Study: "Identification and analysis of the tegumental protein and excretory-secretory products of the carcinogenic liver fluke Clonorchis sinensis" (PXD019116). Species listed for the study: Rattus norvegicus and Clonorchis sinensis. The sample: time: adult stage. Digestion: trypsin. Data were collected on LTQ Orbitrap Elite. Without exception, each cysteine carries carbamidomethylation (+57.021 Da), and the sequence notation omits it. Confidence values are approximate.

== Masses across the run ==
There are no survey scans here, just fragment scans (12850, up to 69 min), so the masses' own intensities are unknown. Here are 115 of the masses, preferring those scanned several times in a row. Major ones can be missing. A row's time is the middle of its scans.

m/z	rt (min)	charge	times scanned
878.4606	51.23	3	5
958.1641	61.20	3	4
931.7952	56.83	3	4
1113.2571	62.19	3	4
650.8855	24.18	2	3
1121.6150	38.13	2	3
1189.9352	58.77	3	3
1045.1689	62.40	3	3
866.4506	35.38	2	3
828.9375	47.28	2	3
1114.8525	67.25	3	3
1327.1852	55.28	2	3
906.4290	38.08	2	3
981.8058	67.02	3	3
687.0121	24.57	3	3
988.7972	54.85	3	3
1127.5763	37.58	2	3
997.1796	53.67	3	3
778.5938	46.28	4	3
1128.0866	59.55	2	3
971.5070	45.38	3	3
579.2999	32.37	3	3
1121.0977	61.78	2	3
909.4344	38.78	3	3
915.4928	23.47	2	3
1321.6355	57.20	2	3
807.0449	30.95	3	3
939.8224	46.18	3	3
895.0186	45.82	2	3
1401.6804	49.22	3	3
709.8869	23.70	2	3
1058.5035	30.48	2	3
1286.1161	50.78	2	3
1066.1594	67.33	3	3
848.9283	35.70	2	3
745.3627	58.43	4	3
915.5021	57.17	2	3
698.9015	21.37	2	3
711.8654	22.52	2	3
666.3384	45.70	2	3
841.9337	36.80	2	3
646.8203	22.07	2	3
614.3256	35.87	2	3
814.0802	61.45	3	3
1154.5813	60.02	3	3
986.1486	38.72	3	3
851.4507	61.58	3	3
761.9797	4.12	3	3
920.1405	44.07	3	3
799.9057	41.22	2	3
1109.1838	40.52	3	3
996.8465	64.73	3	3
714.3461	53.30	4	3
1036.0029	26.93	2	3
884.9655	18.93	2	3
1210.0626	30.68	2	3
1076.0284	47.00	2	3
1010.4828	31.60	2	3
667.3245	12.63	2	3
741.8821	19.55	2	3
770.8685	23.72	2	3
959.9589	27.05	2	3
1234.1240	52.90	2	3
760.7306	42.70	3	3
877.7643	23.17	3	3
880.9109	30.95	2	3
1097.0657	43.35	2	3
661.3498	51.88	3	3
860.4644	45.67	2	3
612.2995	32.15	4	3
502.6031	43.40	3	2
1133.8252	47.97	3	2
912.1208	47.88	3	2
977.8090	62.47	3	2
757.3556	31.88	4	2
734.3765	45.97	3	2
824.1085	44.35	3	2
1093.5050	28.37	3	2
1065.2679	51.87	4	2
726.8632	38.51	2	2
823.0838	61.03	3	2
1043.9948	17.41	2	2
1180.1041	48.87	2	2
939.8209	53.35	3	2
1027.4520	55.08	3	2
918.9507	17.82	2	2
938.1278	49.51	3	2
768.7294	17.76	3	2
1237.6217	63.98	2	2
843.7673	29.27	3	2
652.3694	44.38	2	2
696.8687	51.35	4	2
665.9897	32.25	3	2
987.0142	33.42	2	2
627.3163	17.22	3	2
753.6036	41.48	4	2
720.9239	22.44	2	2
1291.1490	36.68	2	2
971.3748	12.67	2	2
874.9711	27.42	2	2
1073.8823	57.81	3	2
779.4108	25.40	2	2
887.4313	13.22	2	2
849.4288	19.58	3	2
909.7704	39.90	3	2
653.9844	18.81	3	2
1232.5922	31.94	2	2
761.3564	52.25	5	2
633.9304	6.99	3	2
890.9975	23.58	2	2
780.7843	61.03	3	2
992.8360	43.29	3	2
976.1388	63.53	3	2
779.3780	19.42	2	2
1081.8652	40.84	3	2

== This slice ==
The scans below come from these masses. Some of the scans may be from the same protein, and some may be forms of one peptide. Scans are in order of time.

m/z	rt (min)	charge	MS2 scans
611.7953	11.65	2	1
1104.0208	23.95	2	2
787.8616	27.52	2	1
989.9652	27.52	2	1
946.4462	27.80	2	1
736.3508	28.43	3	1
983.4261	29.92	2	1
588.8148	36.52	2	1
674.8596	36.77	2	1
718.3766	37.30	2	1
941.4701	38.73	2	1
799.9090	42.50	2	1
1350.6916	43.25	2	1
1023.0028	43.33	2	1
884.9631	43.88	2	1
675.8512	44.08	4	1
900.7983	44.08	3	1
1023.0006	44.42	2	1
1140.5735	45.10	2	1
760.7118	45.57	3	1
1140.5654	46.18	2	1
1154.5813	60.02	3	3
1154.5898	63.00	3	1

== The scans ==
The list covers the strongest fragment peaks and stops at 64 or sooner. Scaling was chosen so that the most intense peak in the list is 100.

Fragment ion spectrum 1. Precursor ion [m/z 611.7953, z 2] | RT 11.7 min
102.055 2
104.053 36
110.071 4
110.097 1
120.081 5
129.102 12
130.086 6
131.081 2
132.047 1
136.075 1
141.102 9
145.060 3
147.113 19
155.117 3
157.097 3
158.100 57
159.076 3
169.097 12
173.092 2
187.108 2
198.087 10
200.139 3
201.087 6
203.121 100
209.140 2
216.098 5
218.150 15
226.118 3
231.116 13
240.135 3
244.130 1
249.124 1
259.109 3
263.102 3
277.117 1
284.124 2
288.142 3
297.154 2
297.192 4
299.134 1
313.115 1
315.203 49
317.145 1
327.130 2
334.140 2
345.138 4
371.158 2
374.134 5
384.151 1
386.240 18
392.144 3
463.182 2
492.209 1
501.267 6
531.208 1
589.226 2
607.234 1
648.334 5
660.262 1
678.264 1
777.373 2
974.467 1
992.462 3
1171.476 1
Best hit: MVGSAEFDAPAK [99%]
From: Dye-decolorizing peroxidase YfeX (CSKR_106515, A0A419PJB7)
Explained peaks:
147.113 y1 +K
218.150 y2 +A
315.203 y3 +P
386.240 y4 +A
501.267 y5 +D
648.334 y6 +F
777.373 y7 +E
992.462 y10 +GSA
231.116 b2 +MV
129.102 y1-H2O
130.086 y1-NH3
200.139 y2-H2O
297.192 y3-H2O
974.467 y10-H2O
203.121 a2
131.081 internal SA-CO
141.102 internal AP-CO
145.060 internal GS
157.097 internal VG
159.076 internal SA
169.097 internal AP
173.092 internal AE-CO
198.087 internal GSA-H2O
201.087 internal AE
216.098 internal GSA
226.118 internal VGS-H2O
240.135 internal APA
244.130 internal VGS
249.124 internal EF-CO
259.109 internal EF-H2O
263.102 internal FD
277.117 internal EF
284.124 internal DAP
334.140 internal FDA
345.138 internal GSAE
374.134 internal EFD-H2O
392.144 internal EFD
463.182 internal AEFD
102.055 imm E
104.053 imm M
120.081 imm F

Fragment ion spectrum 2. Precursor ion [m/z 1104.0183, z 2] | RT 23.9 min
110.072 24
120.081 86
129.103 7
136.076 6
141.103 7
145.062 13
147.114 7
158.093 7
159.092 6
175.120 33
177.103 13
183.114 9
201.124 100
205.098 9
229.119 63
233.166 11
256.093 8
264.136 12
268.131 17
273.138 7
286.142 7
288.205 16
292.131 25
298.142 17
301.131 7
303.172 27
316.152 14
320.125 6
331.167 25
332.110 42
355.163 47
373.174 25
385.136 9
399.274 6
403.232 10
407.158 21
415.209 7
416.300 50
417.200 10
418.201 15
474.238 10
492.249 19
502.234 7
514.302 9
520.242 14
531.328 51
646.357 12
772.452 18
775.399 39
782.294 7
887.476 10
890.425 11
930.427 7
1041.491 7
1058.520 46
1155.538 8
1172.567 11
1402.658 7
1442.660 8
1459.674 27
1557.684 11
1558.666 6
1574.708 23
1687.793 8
Best hit: DLSGFIDGTENPADEDDRIK [99%]
From: Dye-decolorizing peroxidase YfeX (CSKR_106515, A0A419PJB7)
Explained peaks:
147.114 y1 +K
416.300 y3 +RI
531.328 y4 +D
646.357 y5 +D
775.399 y6 +E
890.425 y7 +D
1058.520 y9 +PA
1172.567 y10 +N
1402.658 y12 +TE
1459.674 y13 +G
1574.708 y14 +D
1687.793 y15 +I
229.119 b2 +DL
316.152 b3 +S
373.174 b4 +G
520.242 b5 +F
129.103 y1-H2O
399.274 y3-NH3
514.302 y4-NH3
1041.491 y9-NH3
1155.538 y10-NH3
1442.660 y13-NH3
1557.684 y14-NH3
298.142 b3-H2O
355.163 b4-H2O
502.234 b5-H2O
201.124 a2
492.249 a5
145.062 internal SG
177.103 internal GF-CO
205.098 internal GF
286.142 internal IDG
292.131 internal SGF
120.081 imm F

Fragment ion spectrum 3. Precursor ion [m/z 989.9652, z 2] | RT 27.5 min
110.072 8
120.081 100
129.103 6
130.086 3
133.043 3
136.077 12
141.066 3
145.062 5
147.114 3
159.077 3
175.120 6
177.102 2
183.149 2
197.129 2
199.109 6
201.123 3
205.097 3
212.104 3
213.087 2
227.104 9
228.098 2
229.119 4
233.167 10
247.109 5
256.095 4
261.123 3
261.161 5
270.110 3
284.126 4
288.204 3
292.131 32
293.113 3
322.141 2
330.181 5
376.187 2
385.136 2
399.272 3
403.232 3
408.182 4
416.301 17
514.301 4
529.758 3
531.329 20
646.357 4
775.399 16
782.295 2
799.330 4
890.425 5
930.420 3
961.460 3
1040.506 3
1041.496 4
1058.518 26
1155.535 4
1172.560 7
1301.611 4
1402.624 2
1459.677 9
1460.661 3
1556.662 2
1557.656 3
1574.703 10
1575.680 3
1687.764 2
Against scan 2, this peptide measures about 228.11 Da lighter. Shared peaks include that scan's y4, y5, y6, y7, y9, y10, y13 and y14. Shifted by that mass: scan 2's b5 to 292.131 (b3 here).
Best hit: SGFIDGTENPADEDDRIK [99%]
From: Dye-decolorizing peroxidase YfeX (CSKR_106515, A0A419PJB7)
Explained peaks:
147.114 y1 +K
416.301 y3 +RI
531.329 y4 +D
646.357 y5 +D
775.399 y6 +E
890.425 y7 +D
961.460 y8 +A
1058.518 y9 +P
529.758 y9++
1172.560 y10 +N
1301.611 y11 +E
1459.677 y13 +GT
1574.703 y14 +D
145.062 b2 +SG
292.131 b3 +F
129.103 y1-H2O
130.086 y1-NH3
399.272 y3-NH3
514.301 y4-NH3
1040.506 y9-H2O
1041.496 y9-NH3
1155.535 y10-NH3
141.066 internal GT-H2O
159.077 internal GT
177.102 internal GF-CO
201.123 internal ID-CO
205.097 internal GF
212.104 internal NP
229.119 internal ID
233.167 internal FI-CO
261.161 internal FI
284.126 internal PAD
376.187 internal FID
120.081 imm F

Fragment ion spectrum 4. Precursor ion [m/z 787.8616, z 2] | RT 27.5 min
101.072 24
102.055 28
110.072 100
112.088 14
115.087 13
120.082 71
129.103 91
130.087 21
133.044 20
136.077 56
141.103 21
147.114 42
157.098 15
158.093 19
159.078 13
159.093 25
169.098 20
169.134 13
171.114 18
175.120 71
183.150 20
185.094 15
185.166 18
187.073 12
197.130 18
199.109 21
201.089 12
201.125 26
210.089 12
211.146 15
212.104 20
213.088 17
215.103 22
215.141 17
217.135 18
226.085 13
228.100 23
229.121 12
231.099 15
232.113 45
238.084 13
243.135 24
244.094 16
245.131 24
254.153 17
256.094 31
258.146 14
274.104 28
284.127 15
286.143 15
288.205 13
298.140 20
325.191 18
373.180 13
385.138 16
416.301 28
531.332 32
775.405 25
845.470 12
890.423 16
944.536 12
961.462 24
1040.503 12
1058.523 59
Against scan 3, the neutral mass is about 404.21 Da lighter. The peaks in common include that scan's y1, y3, y4, y6, y7, y8 and y9.
Best hit: DGTENPADEDDRIK [99%]
From: Dye-decolorizing peroxidase YfeX (CSKR_106515, A0A419PJB7)
Explained peaks:
147.114 y1 +K
416.301 y3 +RI
531.332 y4 +D
775.405 y6 +ED
890.423 y7 +D
961.462 y8 +A
1058.523 y9 +P
274.104 b3 +DGT
129.103 y1-H2O
130.087 y1-NH3
1040.503 y9-H2O
256.094 b3-H2O
385.138 b4-H2O
284.127 internal PAD
102.055 imm E
112.088 imm R-NH3

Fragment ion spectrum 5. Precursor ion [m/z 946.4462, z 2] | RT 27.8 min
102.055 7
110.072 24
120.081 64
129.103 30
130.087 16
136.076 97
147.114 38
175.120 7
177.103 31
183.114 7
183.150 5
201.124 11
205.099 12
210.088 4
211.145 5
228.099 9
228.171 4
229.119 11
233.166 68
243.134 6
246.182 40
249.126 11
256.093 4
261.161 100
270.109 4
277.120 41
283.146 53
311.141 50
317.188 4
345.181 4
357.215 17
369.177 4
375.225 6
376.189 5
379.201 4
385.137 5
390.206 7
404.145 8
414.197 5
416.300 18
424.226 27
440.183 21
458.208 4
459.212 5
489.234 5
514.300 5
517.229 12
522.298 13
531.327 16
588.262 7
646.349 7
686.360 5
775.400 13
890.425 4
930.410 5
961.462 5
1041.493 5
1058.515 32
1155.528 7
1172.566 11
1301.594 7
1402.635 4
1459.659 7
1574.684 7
Compared with scan 3, the neutral mass is about 87.04 Da lighter. Shared peaks include that scan's y6, y7, y8, y9, y10, y11, y13 and y14. Moved by the same mass: that scan's b3 to 205.099 (b2 here).
Best hit: GFIDGTENPADEDDRIK [99%]
From: Dye-decolorizing peroxidase YfeX (CSKR_106515, A0A419PJB7)
Explained peaks:
147.114 y1 +K
416.300 y3 +RI
531.327 y4 +D
646.349 y5 +D
775.400 y6 +E
890.425 y7 +D
961.462 y8 +A
1058.515 y9 +P
1172.566 y10 +N
1301.594 y11 +E
1402.635 y12 +T
1459.659 y13 +G
1574.684 y14 +D
205.099 b2 +GF
129.103 y1-H2O
130.087 y1-NH3
514.300 y4-NH3
1041.493 y9-NH3
1155.528 y10-NH3
177.103 a2
376.189 internal FID
102.055 imm E
120.081 imm F

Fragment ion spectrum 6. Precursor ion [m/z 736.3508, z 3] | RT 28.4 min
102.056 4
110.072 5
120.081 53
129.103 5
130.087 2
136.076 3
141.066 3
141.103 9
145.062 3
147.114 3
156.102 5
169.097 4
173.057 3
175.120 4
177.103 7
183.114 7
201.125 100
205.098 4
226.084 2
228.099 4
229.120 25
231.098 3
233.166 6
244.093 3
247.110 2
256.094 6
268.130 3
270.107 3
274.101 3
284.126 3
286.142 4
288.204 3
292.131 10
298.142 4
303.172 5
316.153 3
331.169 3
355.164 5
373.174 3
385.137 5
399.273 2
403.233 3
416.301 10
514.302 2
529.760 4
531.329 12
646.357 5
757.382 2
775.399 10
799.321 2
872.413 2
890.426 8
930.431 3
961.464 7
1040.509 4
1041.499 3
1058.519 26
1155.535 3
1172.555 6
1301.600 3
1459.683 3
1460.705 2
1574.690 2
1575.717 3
The same neutral mass as scan 2, in a different charge state, but 5 min later. Shared peaks include that scan's y4, y5, y6, y7, y9, y10, y13 and y14.
Best hit: DLSGFIDGTENPADEDDRIK [99%]
From: Dye-decolorizing peroxidase YfeX (CSKR_106515, A0A419PJB7)
Explained peaks:
147.114 y1 +K
416.301 y3 +RI
531.329 y4 +D
646.357 y5 +D
775.399 y6 +E
890.426 y7 +D
961.464 y8 +A
1058.519 y9 +P
529.760 y9++
1172.555 y10 +N
1301.600 y11 +E
1459.683 y13 +GT
1574.690 y14 +D
229.120 b2 +DL
316.153 b3 +S
373.174 b4 +G
129.103 y1-H2O
130.087 y1-NH3
399.273 y3-NH3
514.302 y4-NH3
757.382 y6-H2O
872.413 y7-H2O
1040.509 y9-H2O
1041.499 y9-NH3
1155.535 y10-NH3
298.142 b3-H2O
355.164 b4-H2O
201.125 a2
141.103 internal PA-CO
145.062 internal SG
169.097 internal PA
173.057 internal DG
177.103 internal GF-CO
205.098 internal GF
226.084 internal EN-H2O
231.098 internal TE
244.093 internal EN
284.126 internal PAD
286.142 internal IDG
292.131 internal SGF
102.056 imm E
120.081 imm F

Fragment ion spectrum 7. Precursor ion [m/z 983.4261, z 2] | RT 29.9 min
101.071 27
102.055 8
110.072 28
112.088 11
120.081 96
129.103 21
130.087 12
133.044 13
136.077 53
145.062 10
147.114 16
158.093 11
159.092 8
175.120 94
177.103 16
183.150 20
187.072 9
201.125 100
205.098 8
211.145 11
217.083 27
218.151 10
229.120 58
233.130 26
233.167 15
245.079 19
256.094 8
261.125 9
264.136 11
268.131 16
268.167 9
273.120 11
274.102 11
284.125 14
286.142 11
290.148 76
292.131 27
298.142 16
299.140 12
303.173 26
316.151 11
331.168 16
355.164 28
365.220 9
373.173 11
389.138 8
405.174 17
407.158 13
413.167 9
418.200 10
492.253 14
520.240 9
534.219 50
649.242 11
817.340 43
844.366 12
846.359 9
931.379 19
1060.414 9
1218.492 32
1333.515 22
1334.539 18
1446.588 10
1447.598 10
Against scan 2, the neutral mass is about 241.18 Da lighter. Recurring here: that scan's b2, b3, b4 and b5. Moved by the same mass: that scan's y3 to 175.120 (y1 here), y4 to 290.148 (y2 here), y5 to 405.174 (y3 here), y6 to 534.219 (y4 here), y7 to 649.242 (y5 here).
Best hit: DLSGFIDGTENPADEDDR [99%]
From: Dye-decolorizing peroxidase YfeX (CSKR_106515, A0A419PJB7)
Explained peaks:
175.120 y1 +R
290.148 y2 +D
405.174 y3 +D
534.219 y4 +E
649.242 y5 +D
817.340 y7 +PA
931.379 y8 +N
1060.414 y9 +E
1218.492 y11 +GT
1333.515 y12 +D
1446.588 y13 +I
229.120 b2 +DL
316.151 b3 +S
373.173 b4 +G
520.240 b5 +F
158.093 y1-NH3
273.120 y2-NH3
298.142 b3-H2O
355.164 b4-H2O
201.125 a2
145.062 internal SG
177.103 internal GF-CO
187.072 internal AD
205.098 internal GF
217.083 internal DE-CO
245.079 internal DE
256.094 internal DGT-H2O
274.102 internal DGT
284.125 internal PAD
286.142 internal IDG
292.131 internal SGF
413.167 internal PADE
102.055 imm E
112.088 imm R-NH3
120.081 imm F
1447.598 y13 isotope

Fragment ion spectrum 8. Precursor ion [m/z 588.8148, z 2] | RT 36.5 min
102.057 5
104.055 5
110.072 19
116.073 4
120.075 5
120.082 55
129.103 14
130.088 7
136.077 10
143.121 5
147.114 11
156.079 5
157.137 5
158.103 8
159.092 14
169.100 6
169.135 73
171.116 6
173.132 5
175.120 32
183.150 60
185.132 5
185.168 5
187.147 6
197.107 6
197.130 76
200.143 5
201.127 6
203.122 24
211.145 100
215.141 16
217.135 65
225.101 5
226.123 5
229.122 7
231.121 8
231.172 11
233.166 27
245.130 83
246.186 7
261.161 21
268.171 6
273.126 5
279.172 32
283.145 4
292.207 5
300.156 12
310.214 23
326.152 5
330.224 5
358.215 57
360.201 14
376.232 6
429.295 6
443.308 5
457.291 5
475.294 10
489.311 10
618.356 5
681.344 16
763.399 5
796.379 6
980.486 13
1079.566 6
Best hit: PVALDFMLDR [99%]
From: Dye-decolorizing peroxidase YfeX (CSKR_106515, A0A419PJB7)
Explained peaks:
175.120 y1 +R
681.344 y5
796.379 y6 +D
980.486 y8 +AL
1079.566 y9 +V
197.130 b2 +PV
268.171 b3 +A
273.126 y2-NH3
169.135 a2
300.156 internal ALD
104.055 imm M
120.082 imm F

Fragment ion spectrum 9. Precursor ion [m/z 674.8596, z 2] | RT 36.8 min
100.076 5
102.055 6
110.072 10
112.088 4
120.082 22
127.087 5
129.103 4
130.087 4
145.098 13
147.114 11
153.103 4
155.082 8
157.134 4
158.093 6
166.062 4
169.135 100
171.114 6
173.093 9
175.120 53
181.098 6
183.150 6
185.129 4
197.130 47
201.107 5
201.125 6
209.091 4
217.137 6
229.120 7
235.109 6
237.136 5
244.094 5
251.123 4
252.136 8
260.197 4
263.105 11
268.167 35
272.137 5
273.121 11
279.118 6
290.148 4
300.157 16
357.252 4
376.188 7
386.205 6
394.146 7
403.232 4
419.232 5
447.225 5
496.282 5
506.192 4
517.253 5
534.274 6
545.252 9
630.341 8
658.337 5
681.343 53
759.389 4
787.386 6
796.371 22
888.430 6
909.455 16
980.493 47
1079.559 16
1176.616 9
Relative to scan 8, the neutral mass is about 172.09 Da heavier. The peaks in common include scan 8's y1, y5, y6, y8 and y9.
Best hit: ATPVALDFMLDR [99%]
From: Dye-decolorizing peroxidase YfeX (CSKR_106515, A0A419PJB7)
Explained peaks:
175.120 y1 +R
290.148 y2 +D
403.232 y3 +L
534.274 y4 +M
681.343 y5 +F
796.371 y6 +D
909.455 y7 +L
980.493 y8 +A
1079.559 y9 +V
1176.616 y10 +P
173.093 b2 +AT
158.093 y1-NH3
272.137 y2-H2O
273.121 y2-NH3
386.205 y3-NH3
155.082 b2-H2O
252.136 b3-H2O
145.098 a2
157.134 internal AL-CO
169.135 internal PV-CO
171.114 internal VA
185.129 internal AL
197.130 internal PV
201.125 internal LD-CO
229.120 internal LD
235.109 internal DF-CO
251.123 internal FM-CO
263.105 internal DF
268.167 internal PVA
279.118 internal FM
300.157 internal ALD
376.188 internal LDF
394.146 internal DFM
447.225 internal ALDF
496.282 internal PVALD
112.088 imm R-NH3
120.082 imm F

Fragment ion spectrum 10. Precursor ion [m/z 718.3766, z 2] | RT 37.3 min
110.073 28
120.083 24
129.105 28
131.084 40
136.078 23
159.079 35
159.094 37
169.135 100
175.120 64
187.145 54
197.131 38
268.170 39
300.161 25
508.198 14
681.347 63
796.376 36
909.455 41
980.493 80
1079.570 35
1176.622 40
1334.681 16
Compared with scan 9, this peptide measures about 87.03 Da heavier. The peaks in common include that scan's y1, y5, y6, y7, y8, y9 and y10.
Best hit: SATPVALDFMLDR [99%]
From: Dye-decolorizing peroxidase YfeX (CSKR_106515, A0A419PJB7)
Explained peaks:
175.120 y1 +R
681.347 y5
796.376 y6 +D
909.455 y7 +L
980.493 y8 +A
1079.570 y9 +V
1176.622 y10 +P
159.079 b2 +SA
131.084 a2
169.135 internal PV-CO
197.131 internal PV
268.170 internal PVA
300.161 internal ALD
120.083 imm F

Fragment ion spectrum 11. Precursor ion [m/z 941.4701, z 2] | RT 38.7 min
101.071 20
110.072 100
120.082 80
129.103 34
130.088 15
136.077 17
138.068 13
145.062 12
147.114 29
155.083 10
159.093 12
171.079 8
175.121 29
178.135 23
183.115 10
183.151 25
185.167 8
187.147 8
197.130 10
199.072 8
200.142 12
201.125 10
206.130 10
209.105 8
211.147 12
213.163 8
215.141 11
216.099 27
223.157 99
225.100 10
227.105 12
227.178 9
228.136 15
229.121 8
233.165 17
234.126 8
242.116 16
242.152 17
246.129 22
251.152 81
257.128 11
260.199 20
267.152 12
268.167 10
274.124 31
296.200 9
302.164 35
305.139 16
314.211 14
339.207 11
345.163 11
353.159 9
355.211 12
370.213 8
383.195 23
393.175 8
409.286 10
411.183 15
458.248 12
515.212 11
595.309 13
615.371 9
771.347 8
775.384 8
Best hit: unidentified

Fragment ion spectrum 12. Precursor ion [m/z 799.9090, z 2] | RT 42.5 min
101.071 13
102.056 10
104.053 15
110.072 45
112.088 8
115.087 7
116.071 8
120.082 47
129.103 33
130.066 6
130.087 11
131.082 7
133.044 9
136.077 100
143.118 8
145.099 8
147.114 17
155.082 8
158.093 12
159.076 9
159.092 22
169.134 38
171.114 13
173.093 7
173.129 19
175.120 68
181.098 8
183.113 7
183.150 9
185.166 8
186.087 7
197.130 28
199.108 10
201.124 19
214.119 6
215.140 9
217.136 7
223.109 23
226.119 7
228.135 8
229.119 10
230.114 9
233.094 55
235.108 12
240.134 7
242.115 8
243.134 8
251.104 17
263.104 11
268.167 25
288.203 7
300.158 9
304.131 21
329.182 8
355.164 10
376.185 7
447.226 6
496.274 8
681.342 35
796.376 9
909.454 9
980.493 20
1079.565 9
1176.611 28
Relative to scan 10, this peptide measures about 163.06 Da heavier. Shared peaks include scan 10's y1, y5, y6, y7, y8, y9 and y10.
Best hit: YSATPVALDFMLDR [99%]
From: Dye-decolorizing peroxidase YfeX (CSKR_106515, A0A419PJB7)
Explained peaks:
175.120 y1 +R
681.342 y5
796.376 y6 +D
909.454 y7 +L
980.493 y8 +A
1079.565 y9 +V
1176.611 y10 +P
251.104 b2 +YS
158.093 y1-NH3
233.094 b2-H2O
304.131 b3-H2O
223.109 a2
131.082 internal SA-CO
143.118 internal VA-CO
145.099 internal AT-CO
155.082 internal AT-H2O
159.076 internal SA
169.134 internal PV-CO
171.114 internal VA
173.093 internal AT
181.098 internal TP-H2O
197.130 internal PV
199.108 internal TP
201.124 internal LD-CO
229.119 internal LD
235.108 internal DF-CO
263.104 internal DF
268.167 internal PVA
300.158 internal ALD
447.226 internal ALDF
104.053 imm M
112.088 imm R-NH3
120.082 imm F
136.077 imm Y

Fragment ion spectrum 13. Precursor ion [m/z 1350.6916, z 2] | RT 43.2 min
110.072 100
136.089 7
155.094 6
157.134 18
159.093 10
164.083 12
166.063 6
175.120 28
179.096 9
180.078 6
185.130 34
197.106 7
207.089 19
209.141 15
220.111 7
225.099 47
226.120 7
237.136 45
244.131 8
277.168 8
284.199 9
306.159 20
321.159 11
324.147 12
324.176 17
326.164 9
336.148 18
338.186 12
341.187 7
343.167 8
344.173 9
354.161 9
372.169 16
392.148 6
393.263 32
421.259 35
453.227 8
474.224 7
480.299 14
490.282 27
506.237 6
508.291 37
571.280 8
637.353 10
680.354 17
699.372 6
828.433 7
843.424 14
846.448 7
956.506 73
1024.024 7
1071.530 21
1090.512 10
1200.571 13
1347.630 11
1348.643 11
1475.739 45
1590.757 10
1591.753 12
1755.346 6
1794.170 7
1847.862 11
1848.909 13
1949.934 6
Best hit: AIVHSFPTGSIDKFEDIYGWVYR [99%]
From: Dye-decolorizing peroxidase YfeX (CSKR_106515, A0A419PJB7)
Explained peaks:
175.120 y1 +R
338.186 y2 +Y
680.354 y5 +GWV
843.424 y6 +Y
956.506 y7 +I
1071.530 y8 +D
1200.571 y9 +E
1347.630 y10 +F
1475.739 y11 +K
1590.757 y12 +D
185.130 b2 +AI
284.199 b3 +V
421.259 b4 +H
508.291 b5 +S
321.159 y2-NH3
490.282 b5-H2O
637.353 b6-H2O
157.134 a2
393.263 a4
480.299 a5
197.106 internal HS-CO
207.089 internal HS-H2O
209.141 internal VH-CO
225.099 internal HS
237.136 internal VH
244.131 internal DK
354.161 internal HSF-H2O
372.169 internal HSF
392.148 internal FED
110.072 imm H
159.093 imm W
1348.643 y10 isotope
1591.753 y12 isotope

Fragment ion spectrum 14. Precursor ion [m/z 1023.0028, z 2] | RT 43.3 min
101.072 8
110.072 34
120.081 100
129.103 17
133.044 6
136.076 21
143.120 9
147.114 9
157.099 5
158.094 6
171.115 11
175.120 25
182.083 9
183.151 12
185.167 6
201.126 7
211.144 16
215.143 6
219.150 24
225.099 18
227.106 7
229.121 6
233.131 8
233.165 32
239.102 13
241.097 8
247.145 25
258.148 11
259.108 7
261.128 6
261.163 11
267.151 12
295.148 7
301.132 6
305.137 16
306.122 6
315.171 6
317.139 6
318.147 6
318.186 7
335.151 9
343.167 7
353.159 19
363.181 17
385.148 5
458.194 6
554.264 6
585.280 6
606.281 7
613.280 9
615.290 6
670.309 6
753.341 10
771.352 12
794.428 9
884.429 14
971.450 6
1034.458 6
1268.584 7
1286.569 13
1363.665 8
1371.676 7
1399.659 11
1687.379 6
Best hit: HSQPYGTLSGNSGLFFIGY [99%]
From: Dye-decolorizing peroxidase YfeX (CSKR_106515, A0A419PJB7)
Explained peaks:
182.083 y1 +Y
239.102 y2 +G
225.099 b2 +HS
353.159 b3 +Q
613.280 b5 +PY
771.352 b7 +GT
884.429 b8 +L
971.450 b9 +S
615.290 b12++ +GNS
1286.569 b13 +G
1399.659 b14 +L
335.151 b3-H2O
753.341 b7-H2O
606.281 b12-H2O++
1268.584 b13-H2O
585.280 a5
1371.676 a14
143.120 internal GL-CO
171.115 internal GL
201.126 internal LS
233.165 internal LF-CO
258.148 internal LSG
261.163 internal LF
267.151 internal FF-CO
295.148 internal FF
318.147 internal PYG
101.072 imm Q
110.072 imm H
120.081 imm F
136.076 imm Y

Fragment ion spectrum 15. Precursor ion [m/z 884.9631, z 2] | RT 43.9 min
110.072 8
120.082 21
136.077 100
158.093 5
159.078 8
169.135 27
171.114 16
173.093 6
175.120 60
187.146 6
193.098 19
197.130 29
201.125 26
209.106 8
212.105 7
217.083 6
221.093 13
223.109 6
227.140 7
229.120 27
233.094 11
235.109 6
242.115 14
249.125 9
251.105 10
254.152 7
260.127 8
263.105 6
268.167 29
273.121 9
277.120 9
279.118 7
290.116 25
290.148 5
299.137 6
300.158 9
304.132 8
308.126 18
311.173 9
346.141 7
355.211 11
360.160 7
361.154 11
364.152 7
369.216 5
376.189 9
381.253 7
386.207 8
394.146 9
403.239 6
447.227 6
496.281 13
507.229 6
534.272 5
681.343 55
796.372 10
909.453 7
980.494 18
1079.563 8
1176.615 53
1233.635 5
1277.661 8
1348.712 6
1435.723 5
Compared with scan 12, the neutral mass is about 170.11 Da heavier. Recurring here: that scan's y1, y5, y6, y7, y8, y9 and y10.
Best hit: IGYSATPVALDFMLDR [99%]
From: Dye-decolorizing peroxidase YfeX (CSKR_106515, A0A419PJB7)
Explained peaks:
175.120 y1 +R
290.148 y2 +D
534.272 y4 +ML
681.343 y5 +F
796.372 y6 +D
909.453 y7 +L
980.494 y8 +A
1079.563 y9 +V
1176.615 y10 +P
1277.661 y11 +T
1348.712 y12 +A
1435.723 y13 +S
171.114 b2 +IG
158.093 y1-NH3
273.121 y2-NH3
386.207 y3-NH3
159.078 internal SA
169.135 internal PV-CO
173.093 internal AT
193.098 internal GY-CO
197.130 internal PV
201.125 internal LD-CO
221.093 internal GY
223.109 internal YS-CO
229.120 internal LD
233.094 internal YS-H2O
235.109 internal DF-CO
242.115 internal SAT-H2O
251.105 internal YS
260.127 internal SAT
263.105 internal DF
268.167 internal PVA
279.118 internal FM
290.116 internal GYS-H2O
300.158 internal ALD
308.126 internal GYS
360.160 internal MLD
369.216 internal ATPV
376.189 internal LDF
381.253 internal PVAL
394.146 internal DFM
447.227 internal ALDF
496.281 internal PVALD
507.229 internal LDFM
120.082 imm F
136.077 imm Y

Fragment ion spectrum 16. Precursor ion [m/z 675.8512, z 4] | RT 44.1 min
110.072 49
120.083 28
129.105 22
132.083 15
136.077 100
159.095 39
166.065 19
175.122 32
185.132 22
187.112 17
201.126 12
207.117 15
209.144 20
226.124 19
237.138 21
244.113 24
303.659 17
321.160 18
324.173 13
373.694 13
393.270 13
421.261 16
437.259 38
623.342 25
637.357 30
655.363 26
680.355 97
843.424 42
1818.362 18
Same neutral mass as scan 13, in a different charge state. Recurring here: that scan's b2, b4, y1, y5 and y6.
Best hit: AIVHSFPTGSIDKFEDIYGWVYR [90%]
From: Dye-decolorizing peroxidase YfeX (CSKR_106515, A0A419PJB7)
Explained peaks:
175.122 y1 +R
437.259 y3 +VY
623.342 y4 +W
680.355 y5 +G
843.424 y6 +Y
185.132 b2 +AI
421.261 b4 +VH
655.363 b6 +SF
321.160 y2-NH3
303.659 y4-NH3++
637.357 b6-H2O
393.270 a4
201.126 internal SI
209.144 internal VH-CO
237.138 internal VH
244.113 internal GW
324.173 internal VHS
110.072 imm H
120.083 imm F
136.077 imm Y
159.095 imm W

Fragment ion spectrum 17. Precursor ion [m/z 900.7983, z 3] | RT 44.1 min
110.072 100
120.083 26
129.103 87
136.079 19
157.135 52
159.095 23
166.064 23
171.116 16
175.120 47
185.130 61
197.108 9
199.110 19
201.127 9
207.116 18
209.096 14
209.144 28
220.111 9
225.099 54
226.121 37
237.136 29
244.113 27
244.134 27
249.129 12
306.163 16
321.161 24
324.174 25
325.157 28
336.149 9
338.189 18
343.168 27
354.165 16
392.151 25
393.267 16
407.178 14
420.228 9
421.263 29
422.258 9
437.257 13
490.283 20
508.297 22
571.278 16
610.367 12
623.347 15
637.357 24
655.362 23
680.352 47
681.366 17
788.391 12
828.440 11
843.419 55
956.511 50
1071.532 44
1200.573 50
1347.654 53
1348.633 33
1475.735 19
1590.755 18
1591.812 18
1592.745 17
The same neutral mass as scan 16, in a different charge state and at about the same time. The peaks in common include scan 16's b2, b4, b6, y1, y3, y4, y5 and y6.
Best hit: AIVHSFPTGSIDKFEDIYGWVYR [99%]
From: Dye-decolorizing peroxidase YfeX (CSKR_106515, A0A419PJB7)
Explained peaks:
175.120 y1 +R
338.189 y2 +Y
437.257 y3 +V
623.347 y4 +W
680.352 y5 +G
843.419 y6 +Y
956.511 y7 +I
1071.532 y8 +D
1200.573 y9 +E
1347.654 y10 +F
1475.735 y11 +K
1590.755 y12 +D
185.130 b2 +AI
421.263 b4 +VH
508.297 b5 +S
655.362 b6 +F
321.161 y2-NH3
420.228 y3-NH3
490.283 b5-H2O
637.357 b6-H2O
157.135 a2
171.116 internal PT-CO
199.110 internal PT
225.099 internal HS
237.136 internal VH
392.151 internal FED
407.178 internal YGW
571.278 internal PTGSID
110.072 imm H
120.083 imm F
136.079 imm Y
159.095 imm W

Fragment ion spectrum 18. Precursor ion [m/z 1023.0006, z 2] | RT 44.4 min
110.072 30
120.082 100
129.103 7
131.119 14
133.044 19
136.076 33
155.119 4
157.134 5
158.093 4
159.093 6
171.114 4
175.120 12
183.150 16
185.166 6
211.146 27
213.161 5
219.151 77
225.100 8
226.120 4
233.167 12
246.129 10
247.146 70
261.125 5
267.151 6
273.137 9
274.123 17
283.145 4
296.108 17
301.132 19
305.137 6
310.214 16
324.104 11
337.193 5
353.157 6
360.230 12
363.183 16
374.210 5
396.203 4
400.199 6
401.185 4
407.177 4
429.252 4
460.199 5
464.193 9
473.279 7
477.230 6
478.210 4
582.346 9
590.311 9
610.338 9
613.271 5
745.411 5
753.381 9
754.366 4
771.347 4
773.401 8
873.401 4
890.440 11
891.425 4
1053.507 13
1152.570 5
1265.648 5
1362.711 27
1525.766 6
Best hit: no reliable match

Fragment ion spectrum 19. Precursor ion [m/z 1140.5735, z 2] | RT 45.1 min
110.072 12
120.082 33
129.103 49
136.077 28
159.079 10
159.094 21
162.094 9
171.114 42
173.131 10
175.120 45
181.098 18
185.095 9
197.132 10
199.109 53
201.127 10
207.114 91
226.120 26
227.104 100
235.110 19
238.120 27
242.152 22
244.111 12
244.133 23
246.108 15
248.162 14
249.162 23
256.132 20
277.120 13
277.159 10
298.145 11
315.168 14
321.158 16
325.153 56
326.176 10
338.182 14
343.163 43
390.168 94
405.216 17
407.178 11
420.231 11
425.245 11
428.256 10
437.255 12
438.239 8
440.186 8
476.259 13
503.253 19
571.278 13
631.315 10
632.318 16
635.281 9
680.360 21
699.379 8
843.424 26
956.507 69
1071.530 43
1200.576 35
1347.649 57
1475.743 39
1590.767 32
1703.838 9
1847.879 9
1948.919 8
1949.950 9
Relative to scan 13, the neutral mass is about 420.24 Da lighter. The peaks in common include that scan's y5, y6, y7, y8, y9, y10, y11 and y12.
Best hit: SFPTGSIDKFEDIYGWVYR [99%]
From: Dye-decolorizing peroxidase YfeX (CSKR_106515, A0A419PJB7)
Explained peaks:
175.120 y1 +R
338.182 y2 +Y
437.255 y3 +V
680.360 y5 +GW
843.424 y6 +Y
956.507 y7 +I
1071.530 y8 +D
1200.576 y9 +E
1347.649 y10 +F
1475.743 y11 +K
1590.767 y12 +D
1703.838 y13 +I
1847.879 y15 +GS
1948.919 y16 +T
235.110 b2 +SF
321.158 y2-NH3
420.231 y3-NH3
207.114 a2
159.079 internal TG
171.114 internal PT-CO
181.098 internal PT-H2O
199.109 internal PT
238.120 internal PTG-H2O
244.111 internal GW
246.108 internal TGS
256.132 internal PTG
277.120 internal FE
343.163 internal PTGS
405.216 internal KFE
571.278 internal PTGSID
120.082 imm F
136.077 imm Y
159.094 imm W

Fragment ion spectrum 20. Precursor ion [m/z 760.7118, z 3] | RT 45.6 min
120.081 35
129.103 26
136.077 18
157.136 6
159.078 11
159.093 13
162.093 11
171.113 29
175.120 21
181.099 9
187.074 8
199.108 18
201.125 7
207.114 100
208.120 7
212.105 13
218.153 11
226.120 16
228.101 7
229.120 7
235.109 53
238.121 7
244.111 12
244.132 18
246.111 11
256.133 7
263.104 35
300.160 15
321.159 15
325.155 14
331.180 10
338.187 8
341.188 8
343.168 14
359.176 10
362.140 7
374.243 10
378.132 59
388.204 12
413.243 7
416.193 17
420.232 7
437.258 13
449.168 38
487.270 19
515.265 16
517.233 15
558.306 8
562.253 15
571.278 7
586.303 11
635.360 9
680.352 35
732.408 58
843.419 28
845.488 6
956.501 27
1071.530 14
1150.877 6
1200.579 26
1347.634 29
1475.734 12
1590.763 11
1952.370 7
The same neutral mass as scan 19, at another charge and at about the same time. Shared peaks include scan 19's y5, y6, y7, y8, y9, y10, y11 and y12.
Best hit: SFPTGSIDKFEDIYGWVYR [99%]
From: Dye-decolorizing peroxidase YfeX (CSKR_106515, A0A419PJB7)
Explained peaks:
175.120 y1 +R
338.187 y2 +Y
437.258 y3 +V
680.352 y5 +GW
843.419 y6 +Y
956.501 y7 +I
1071.530 y8 +D
1200.579 y9 +E
1347.634 y10 +F
1475.734 y11 +K
1590.763 y12 +D
235.109 b2 +SF
321.159 y2-NH3
420.232 y3-NH3
207.114 a2
159.078 internal TG
171.113 internal PT-CO
181.099 internal PT-H2O
199.108 internal PT
201.125 internal SI
228.101 internal TGS-H2O
229.120 internal ID
244.111 internal GW
244.132 internal DK
246.111 internal TGS
571.278 internal PTGSID
120.081 imm F
136.077 imm Y
159.093 imm W

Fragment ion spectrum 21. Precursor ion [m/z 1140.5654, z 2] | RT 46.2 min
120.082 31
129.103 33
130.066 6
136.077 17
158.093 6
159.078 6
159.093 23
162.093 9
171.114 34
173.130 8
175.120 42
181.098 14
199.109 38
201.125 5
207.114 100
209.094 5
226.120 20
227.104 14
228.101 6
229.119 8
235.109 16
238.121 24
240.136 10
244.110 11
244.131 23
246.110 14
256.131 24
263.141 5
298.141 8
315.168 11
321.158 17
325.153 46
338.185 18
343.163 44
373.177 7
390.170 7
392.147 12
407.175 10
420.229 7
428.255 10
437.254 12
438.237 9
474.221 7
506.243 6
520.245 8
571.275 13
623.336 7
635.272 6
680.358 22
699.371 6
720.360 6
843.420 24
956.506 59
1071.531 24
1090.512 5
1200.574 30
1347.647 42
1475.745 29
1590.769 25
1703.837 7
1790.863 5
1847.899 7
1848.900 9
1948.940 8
Same neutral mass as scan 20, in a different charge state. Shared peaks include scan 20's y5, y6, y7, y8, y9, y10, y11 and y12.
Best hit: SFPTGSIDKFEDIYGWVYR [99%]
From: Dye-decolorizing peroxidase YfeX (CSKR_106515, A0A419PJB7)
Explained peaks:
175.120 y1 +R
338.185 y2 +Y
437.254 y3 +V
623.336 y4 +W
680.358 y5 +G
843.420 y6 +Y
956.506 y7 +I
1071.531 y8 +D
1200.574 y9 +E
1347.647 y10 +F
1475.745 y11 +K
1590.769 y12 +D
1703.837 y13 +I
1847.899 y15 +GS
1948.940 y16 +T
235.109 b2 +SF
158.093 y1-NH3
321.158 y2-NH3
420.229 y3-NH3
207.114 a2
159.078 internal TG
171.114 internal PT-CO
173.130 internal SI-CO
181.098 internal PT-H2O
199.109 internal PT
201.125 internal SI
228.101 internal TGS-H2O
229.119 internal ID
238.121 internal PTG-H2O
244.110 internal GW
244.131 internal DK
246.110 internal TGS
256.131 internal PTG
263.141 internal VY
343.163 internal PTGS
373.177 internal GSID
392.147 internal FED
407.175 internal YGW
506.243 internal YGWV
520.245 internal DKFE
571.275 internal PTGSID
120.082 imm F
136.077 imm Y
159.093 imm W
1848.900 y15 isotope

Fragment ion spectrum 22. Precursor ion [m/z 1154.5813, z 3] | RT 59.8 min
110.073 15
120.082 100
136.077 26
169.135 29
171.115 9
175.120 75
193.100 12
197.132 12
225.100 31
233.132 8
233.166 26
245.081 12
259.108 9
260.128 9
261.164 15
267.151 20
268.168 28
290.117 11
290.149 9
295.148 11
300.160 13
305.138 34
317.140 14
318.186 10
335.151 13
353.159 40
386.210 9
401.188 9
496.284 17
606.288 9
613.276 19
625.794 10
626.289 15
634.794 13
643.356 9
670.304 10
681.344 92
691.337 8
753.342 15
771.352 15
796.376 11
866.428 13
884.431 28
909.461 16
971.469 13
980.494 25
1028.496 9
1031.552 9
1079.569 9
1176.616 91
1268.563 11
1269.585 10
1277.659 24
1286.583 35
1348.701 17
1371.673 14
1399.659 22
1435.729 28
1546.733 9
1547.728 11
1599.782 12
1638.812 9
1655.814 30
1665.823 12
Compared with scan 14, the neutral mass is about 1416.73 Da heavier. Shared peaks include that scan's b2, b3, b5, b7, b8, b9, b13 and b14. Shifted by that mass: scan 14's y2 to 1655.814 (y15 here).
Best hit: HSQPYGTLSGNSGLFFIGYSATPVALDFMLDR [99%]
From: Dye-decolorizing peroxidase YfeX (CSKR_106515, A0A419PJB7)
Explained peaks:
175.120 y1 +R
290.149 y2 +D
681.344 y5 +FML
796.376 y6 +D
909.461 y7 +L
980.494 y8 +A
1079.569 y9 +V
1176.616 y10 +P
1277.659 y11 +T
1348.701 y12 +A
1435.729 y13 +S
1655.814 y15 +GY
225.100 b2 +HS
353.159 b3 +Q
613.276 b5 +PY
670.304 b6 +G
771.352 b7 +T
884.431 b8 +L
971.469 b9 +S
1028.496 b10 +G
1286.583 b13 +NSG
1399.659 b14 +L
1546.733 b15 +F
386.210 y3-NH3
1638.812 y15-NH3
335.151 b3-H2O
753.342 b7-H2O
866.428 b8-H2O
606.288 b12-H2O++
1268.563 b13-H2O
634.794 b13-H2O++
691.337 b14-H2O++
1371.673 a14
169.135 internal PV-CO
171.115 internal GL
197.132 internal PV
233.166 internal LF-CO
259.108 internal SGN
260.128 internal SAT
261.164 internal LF
267.151 internal FF-CO
268.168 internal PVA
295.148 internal FF
300.160 internal ALD
318.186 internal GLF
496.284 internal PVALD
110.073 imm H
120.082 imm F
136.077 imm Y
1547.728 b15 isotope

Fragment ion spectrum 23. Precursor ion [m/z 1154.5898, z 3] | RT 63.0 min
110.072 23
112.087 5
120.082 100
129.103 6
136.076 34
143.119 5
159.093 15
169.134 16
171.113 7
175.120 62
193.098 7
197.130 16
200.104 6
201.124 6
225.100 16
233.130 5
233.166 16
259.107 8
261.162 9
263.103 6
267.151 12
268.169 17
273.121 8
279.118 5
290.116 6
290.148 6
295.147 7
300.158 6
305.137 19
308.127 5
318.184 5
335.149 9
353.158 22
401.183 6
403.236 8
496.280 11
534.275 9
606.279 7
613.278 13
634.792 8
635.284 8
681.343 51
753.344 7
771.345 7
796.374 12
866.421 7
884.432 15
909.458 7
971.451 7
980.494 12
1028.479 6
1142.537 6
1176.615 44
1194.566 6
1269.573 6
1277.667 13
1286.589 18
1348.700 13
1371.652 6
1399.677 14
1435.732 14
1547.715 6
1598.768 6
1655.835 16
Same precursor as scan 22, but 3 min later. The peaks in common include scan 22's y6, y7, y8, y10, y11, y12, y13 and y15.
Best hit: HSQPYGTLSGNSGLFFIGYSATPVALDFMLDR [99%]
From: Dye-decolorizing peroxidase YfeX (CSKR_106515, A0A419PJB7)
Explained peaks:
175.120 y1 +R
290.148 y2 +D
403.236 y3 +L
534.275 y4 +M
681.343 y5 +F
796.374 y6 +D
909.458 y7 +L
980.494 y8 +A
1176.615 y10 +PV
1277.667 y11 +T
1348.700 y12 +A
1435.732 y13 +S
1655.835 y15 +GY
225.100 b2 +HS
353.158 b3 +Q
613.278 b5 +PY
771.345 b7 +GT
884.432 b8 +L
1028.479 b10 +SG
1142.537 b11 +N
1286.589 b13 +SG
1399.677 b14 +L
273.121 y2-NH3
335.149 b3-H2O
753.344 b7-H2O
866.421 b8-H2O
606.279 b12-H2O++
1269.573 b13-NH3
634.792 b13-H2O++
635.284 b13-NH3++
143.119 internal GL-CO
169.134 internal PV-CO
171.113 internal GL
197.130 internal PV
201.124 internal LS
233.166 internal LF-CO
259.107 internal SGN
261.162 internal LF
263.103 internal DF
267.151 internal FF-CO
268.169 internal PVA
279.118 internal FM
290.116 internal GYS-H2O
295.147 internal FF
300.158 internal ALD
308.127 internal GYS
318.184 internal GLF
496.280 internal PVALD
110.072 imm H
112.087 imm R-NH3
120.082 imm F
136.076 imm Y

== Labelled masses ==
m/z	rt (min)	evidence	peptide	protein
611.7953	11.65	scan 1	MVGSAEFDAPAK	Dye-decolorizing peroxidase YfeX (A0A419PJB7)
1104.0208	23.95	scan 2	DLSGFIDGTENPADEDDRIK	Dye-decolorizing peroxidase YfeX (A0A419PJB7)
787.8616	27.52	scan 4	DGTENPADEDDRIK	Dye-decolorizing peroxidase YfeX (A0A419PJB7)
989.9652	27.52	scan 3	SGFIDGTENPADEDDRIK	Dye-decolorizing peroxidase YfeX (A0A419PJB7)
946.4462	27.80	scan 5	GFIDGTENPADEDDRIK	Dye-decolorizing peroxidase YfeX (A0A419PJB7)
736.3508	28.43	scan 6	DLSGFIDGTENPADEDDRIK	Dye-decolorizing peroxidase YfeX (A0A419PJB7)
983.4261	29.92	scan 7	DLSGFIDGTENPADEDDR	Dye-decolorizing peroxidase YfeX (A0A419PJB7)
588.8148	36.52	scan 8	PVALDFMLDR	Dye-decolorizing peroxidase YfeX (A0A419PJB7)
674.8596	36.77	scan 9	ATPVALDFMLDR	Dye-decolorizing peroxidase YfeX (A0A419PJB7)
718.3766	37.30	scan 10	SATPVALDFMLDR	Dye-decolorizing peroxidase YfeX (A0A419PJB7)
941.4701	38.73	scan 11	unassigned	-
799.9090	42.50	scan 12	YSATPVALDFMLDR	Dye-decolorizing peroxidase YfeX (A0A419PJB7)
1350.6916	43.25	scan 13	AIVHSFPTGSIDKFEDIYGWVYR	Dye-decolorizing peroxidase YfeX (A0A419PJB7)
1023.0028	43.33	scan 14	HSQPYGTLSGNSGLFFIGY	Dye-decolorizing peroxidase YfeX (A0A419PJB7)
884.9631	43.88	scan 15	IGYSATPVALDFMLDR	Dye-decolorizing peroxidase YfeX (A0A419PJB7)
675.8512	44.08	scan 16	AIVHSFPTGSIDKFEDIYGWVYR	Dye-decolorizing peroxidase YfeX (A0A419PJB7)
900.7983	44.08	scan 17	AIVHSFPTGSIDKFEDIYGWVYR	Dye-decolorizing peroxidase YfeX (A0A419PJB7)
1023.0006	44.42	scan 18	unassigned	-
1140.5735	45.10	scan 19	SFPTGSIDKFEDIYGWVYR	Dye-decolorizing peroxidase YfeX (A0A419PJB7)
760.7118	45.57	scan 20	SFPTGSIDKFEDIYGWVYR	Dye-decolorizing peroxidase YfeX (A0A419PJB7)
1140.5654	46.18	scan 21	SFPTGSIDKFEDIYGWVYR	Dye-decolorizing peroxidase YfeX (A0A419PJB7)
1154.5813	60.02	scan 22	HSQPYGTLSGNSGLFFIGYSATPVALDFMLDR	Dye-decolorizing peroxidase YfeX (A0A419PJB7)
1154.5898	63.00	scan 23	HSQPYGTLSGNSGLFFIGYSATPVALDFMLDR	Dye-decolorizing peroxidase YfeX (A0A419PJB7)

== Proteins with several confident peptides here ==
- Scans 1, 2, 3, 4, 5, 6, 7, 8, 9, 10, 12, 13, 14, 15, 16, 17, 19, 20, 21, 22 and 23: 15 peptides of Dye-decolorizing peroxidase YfeX (CSKR_106515, A0A419PJB7). These scans cover residues 304-326, 330-349, 407-418 and 424-455 of its 504 residues.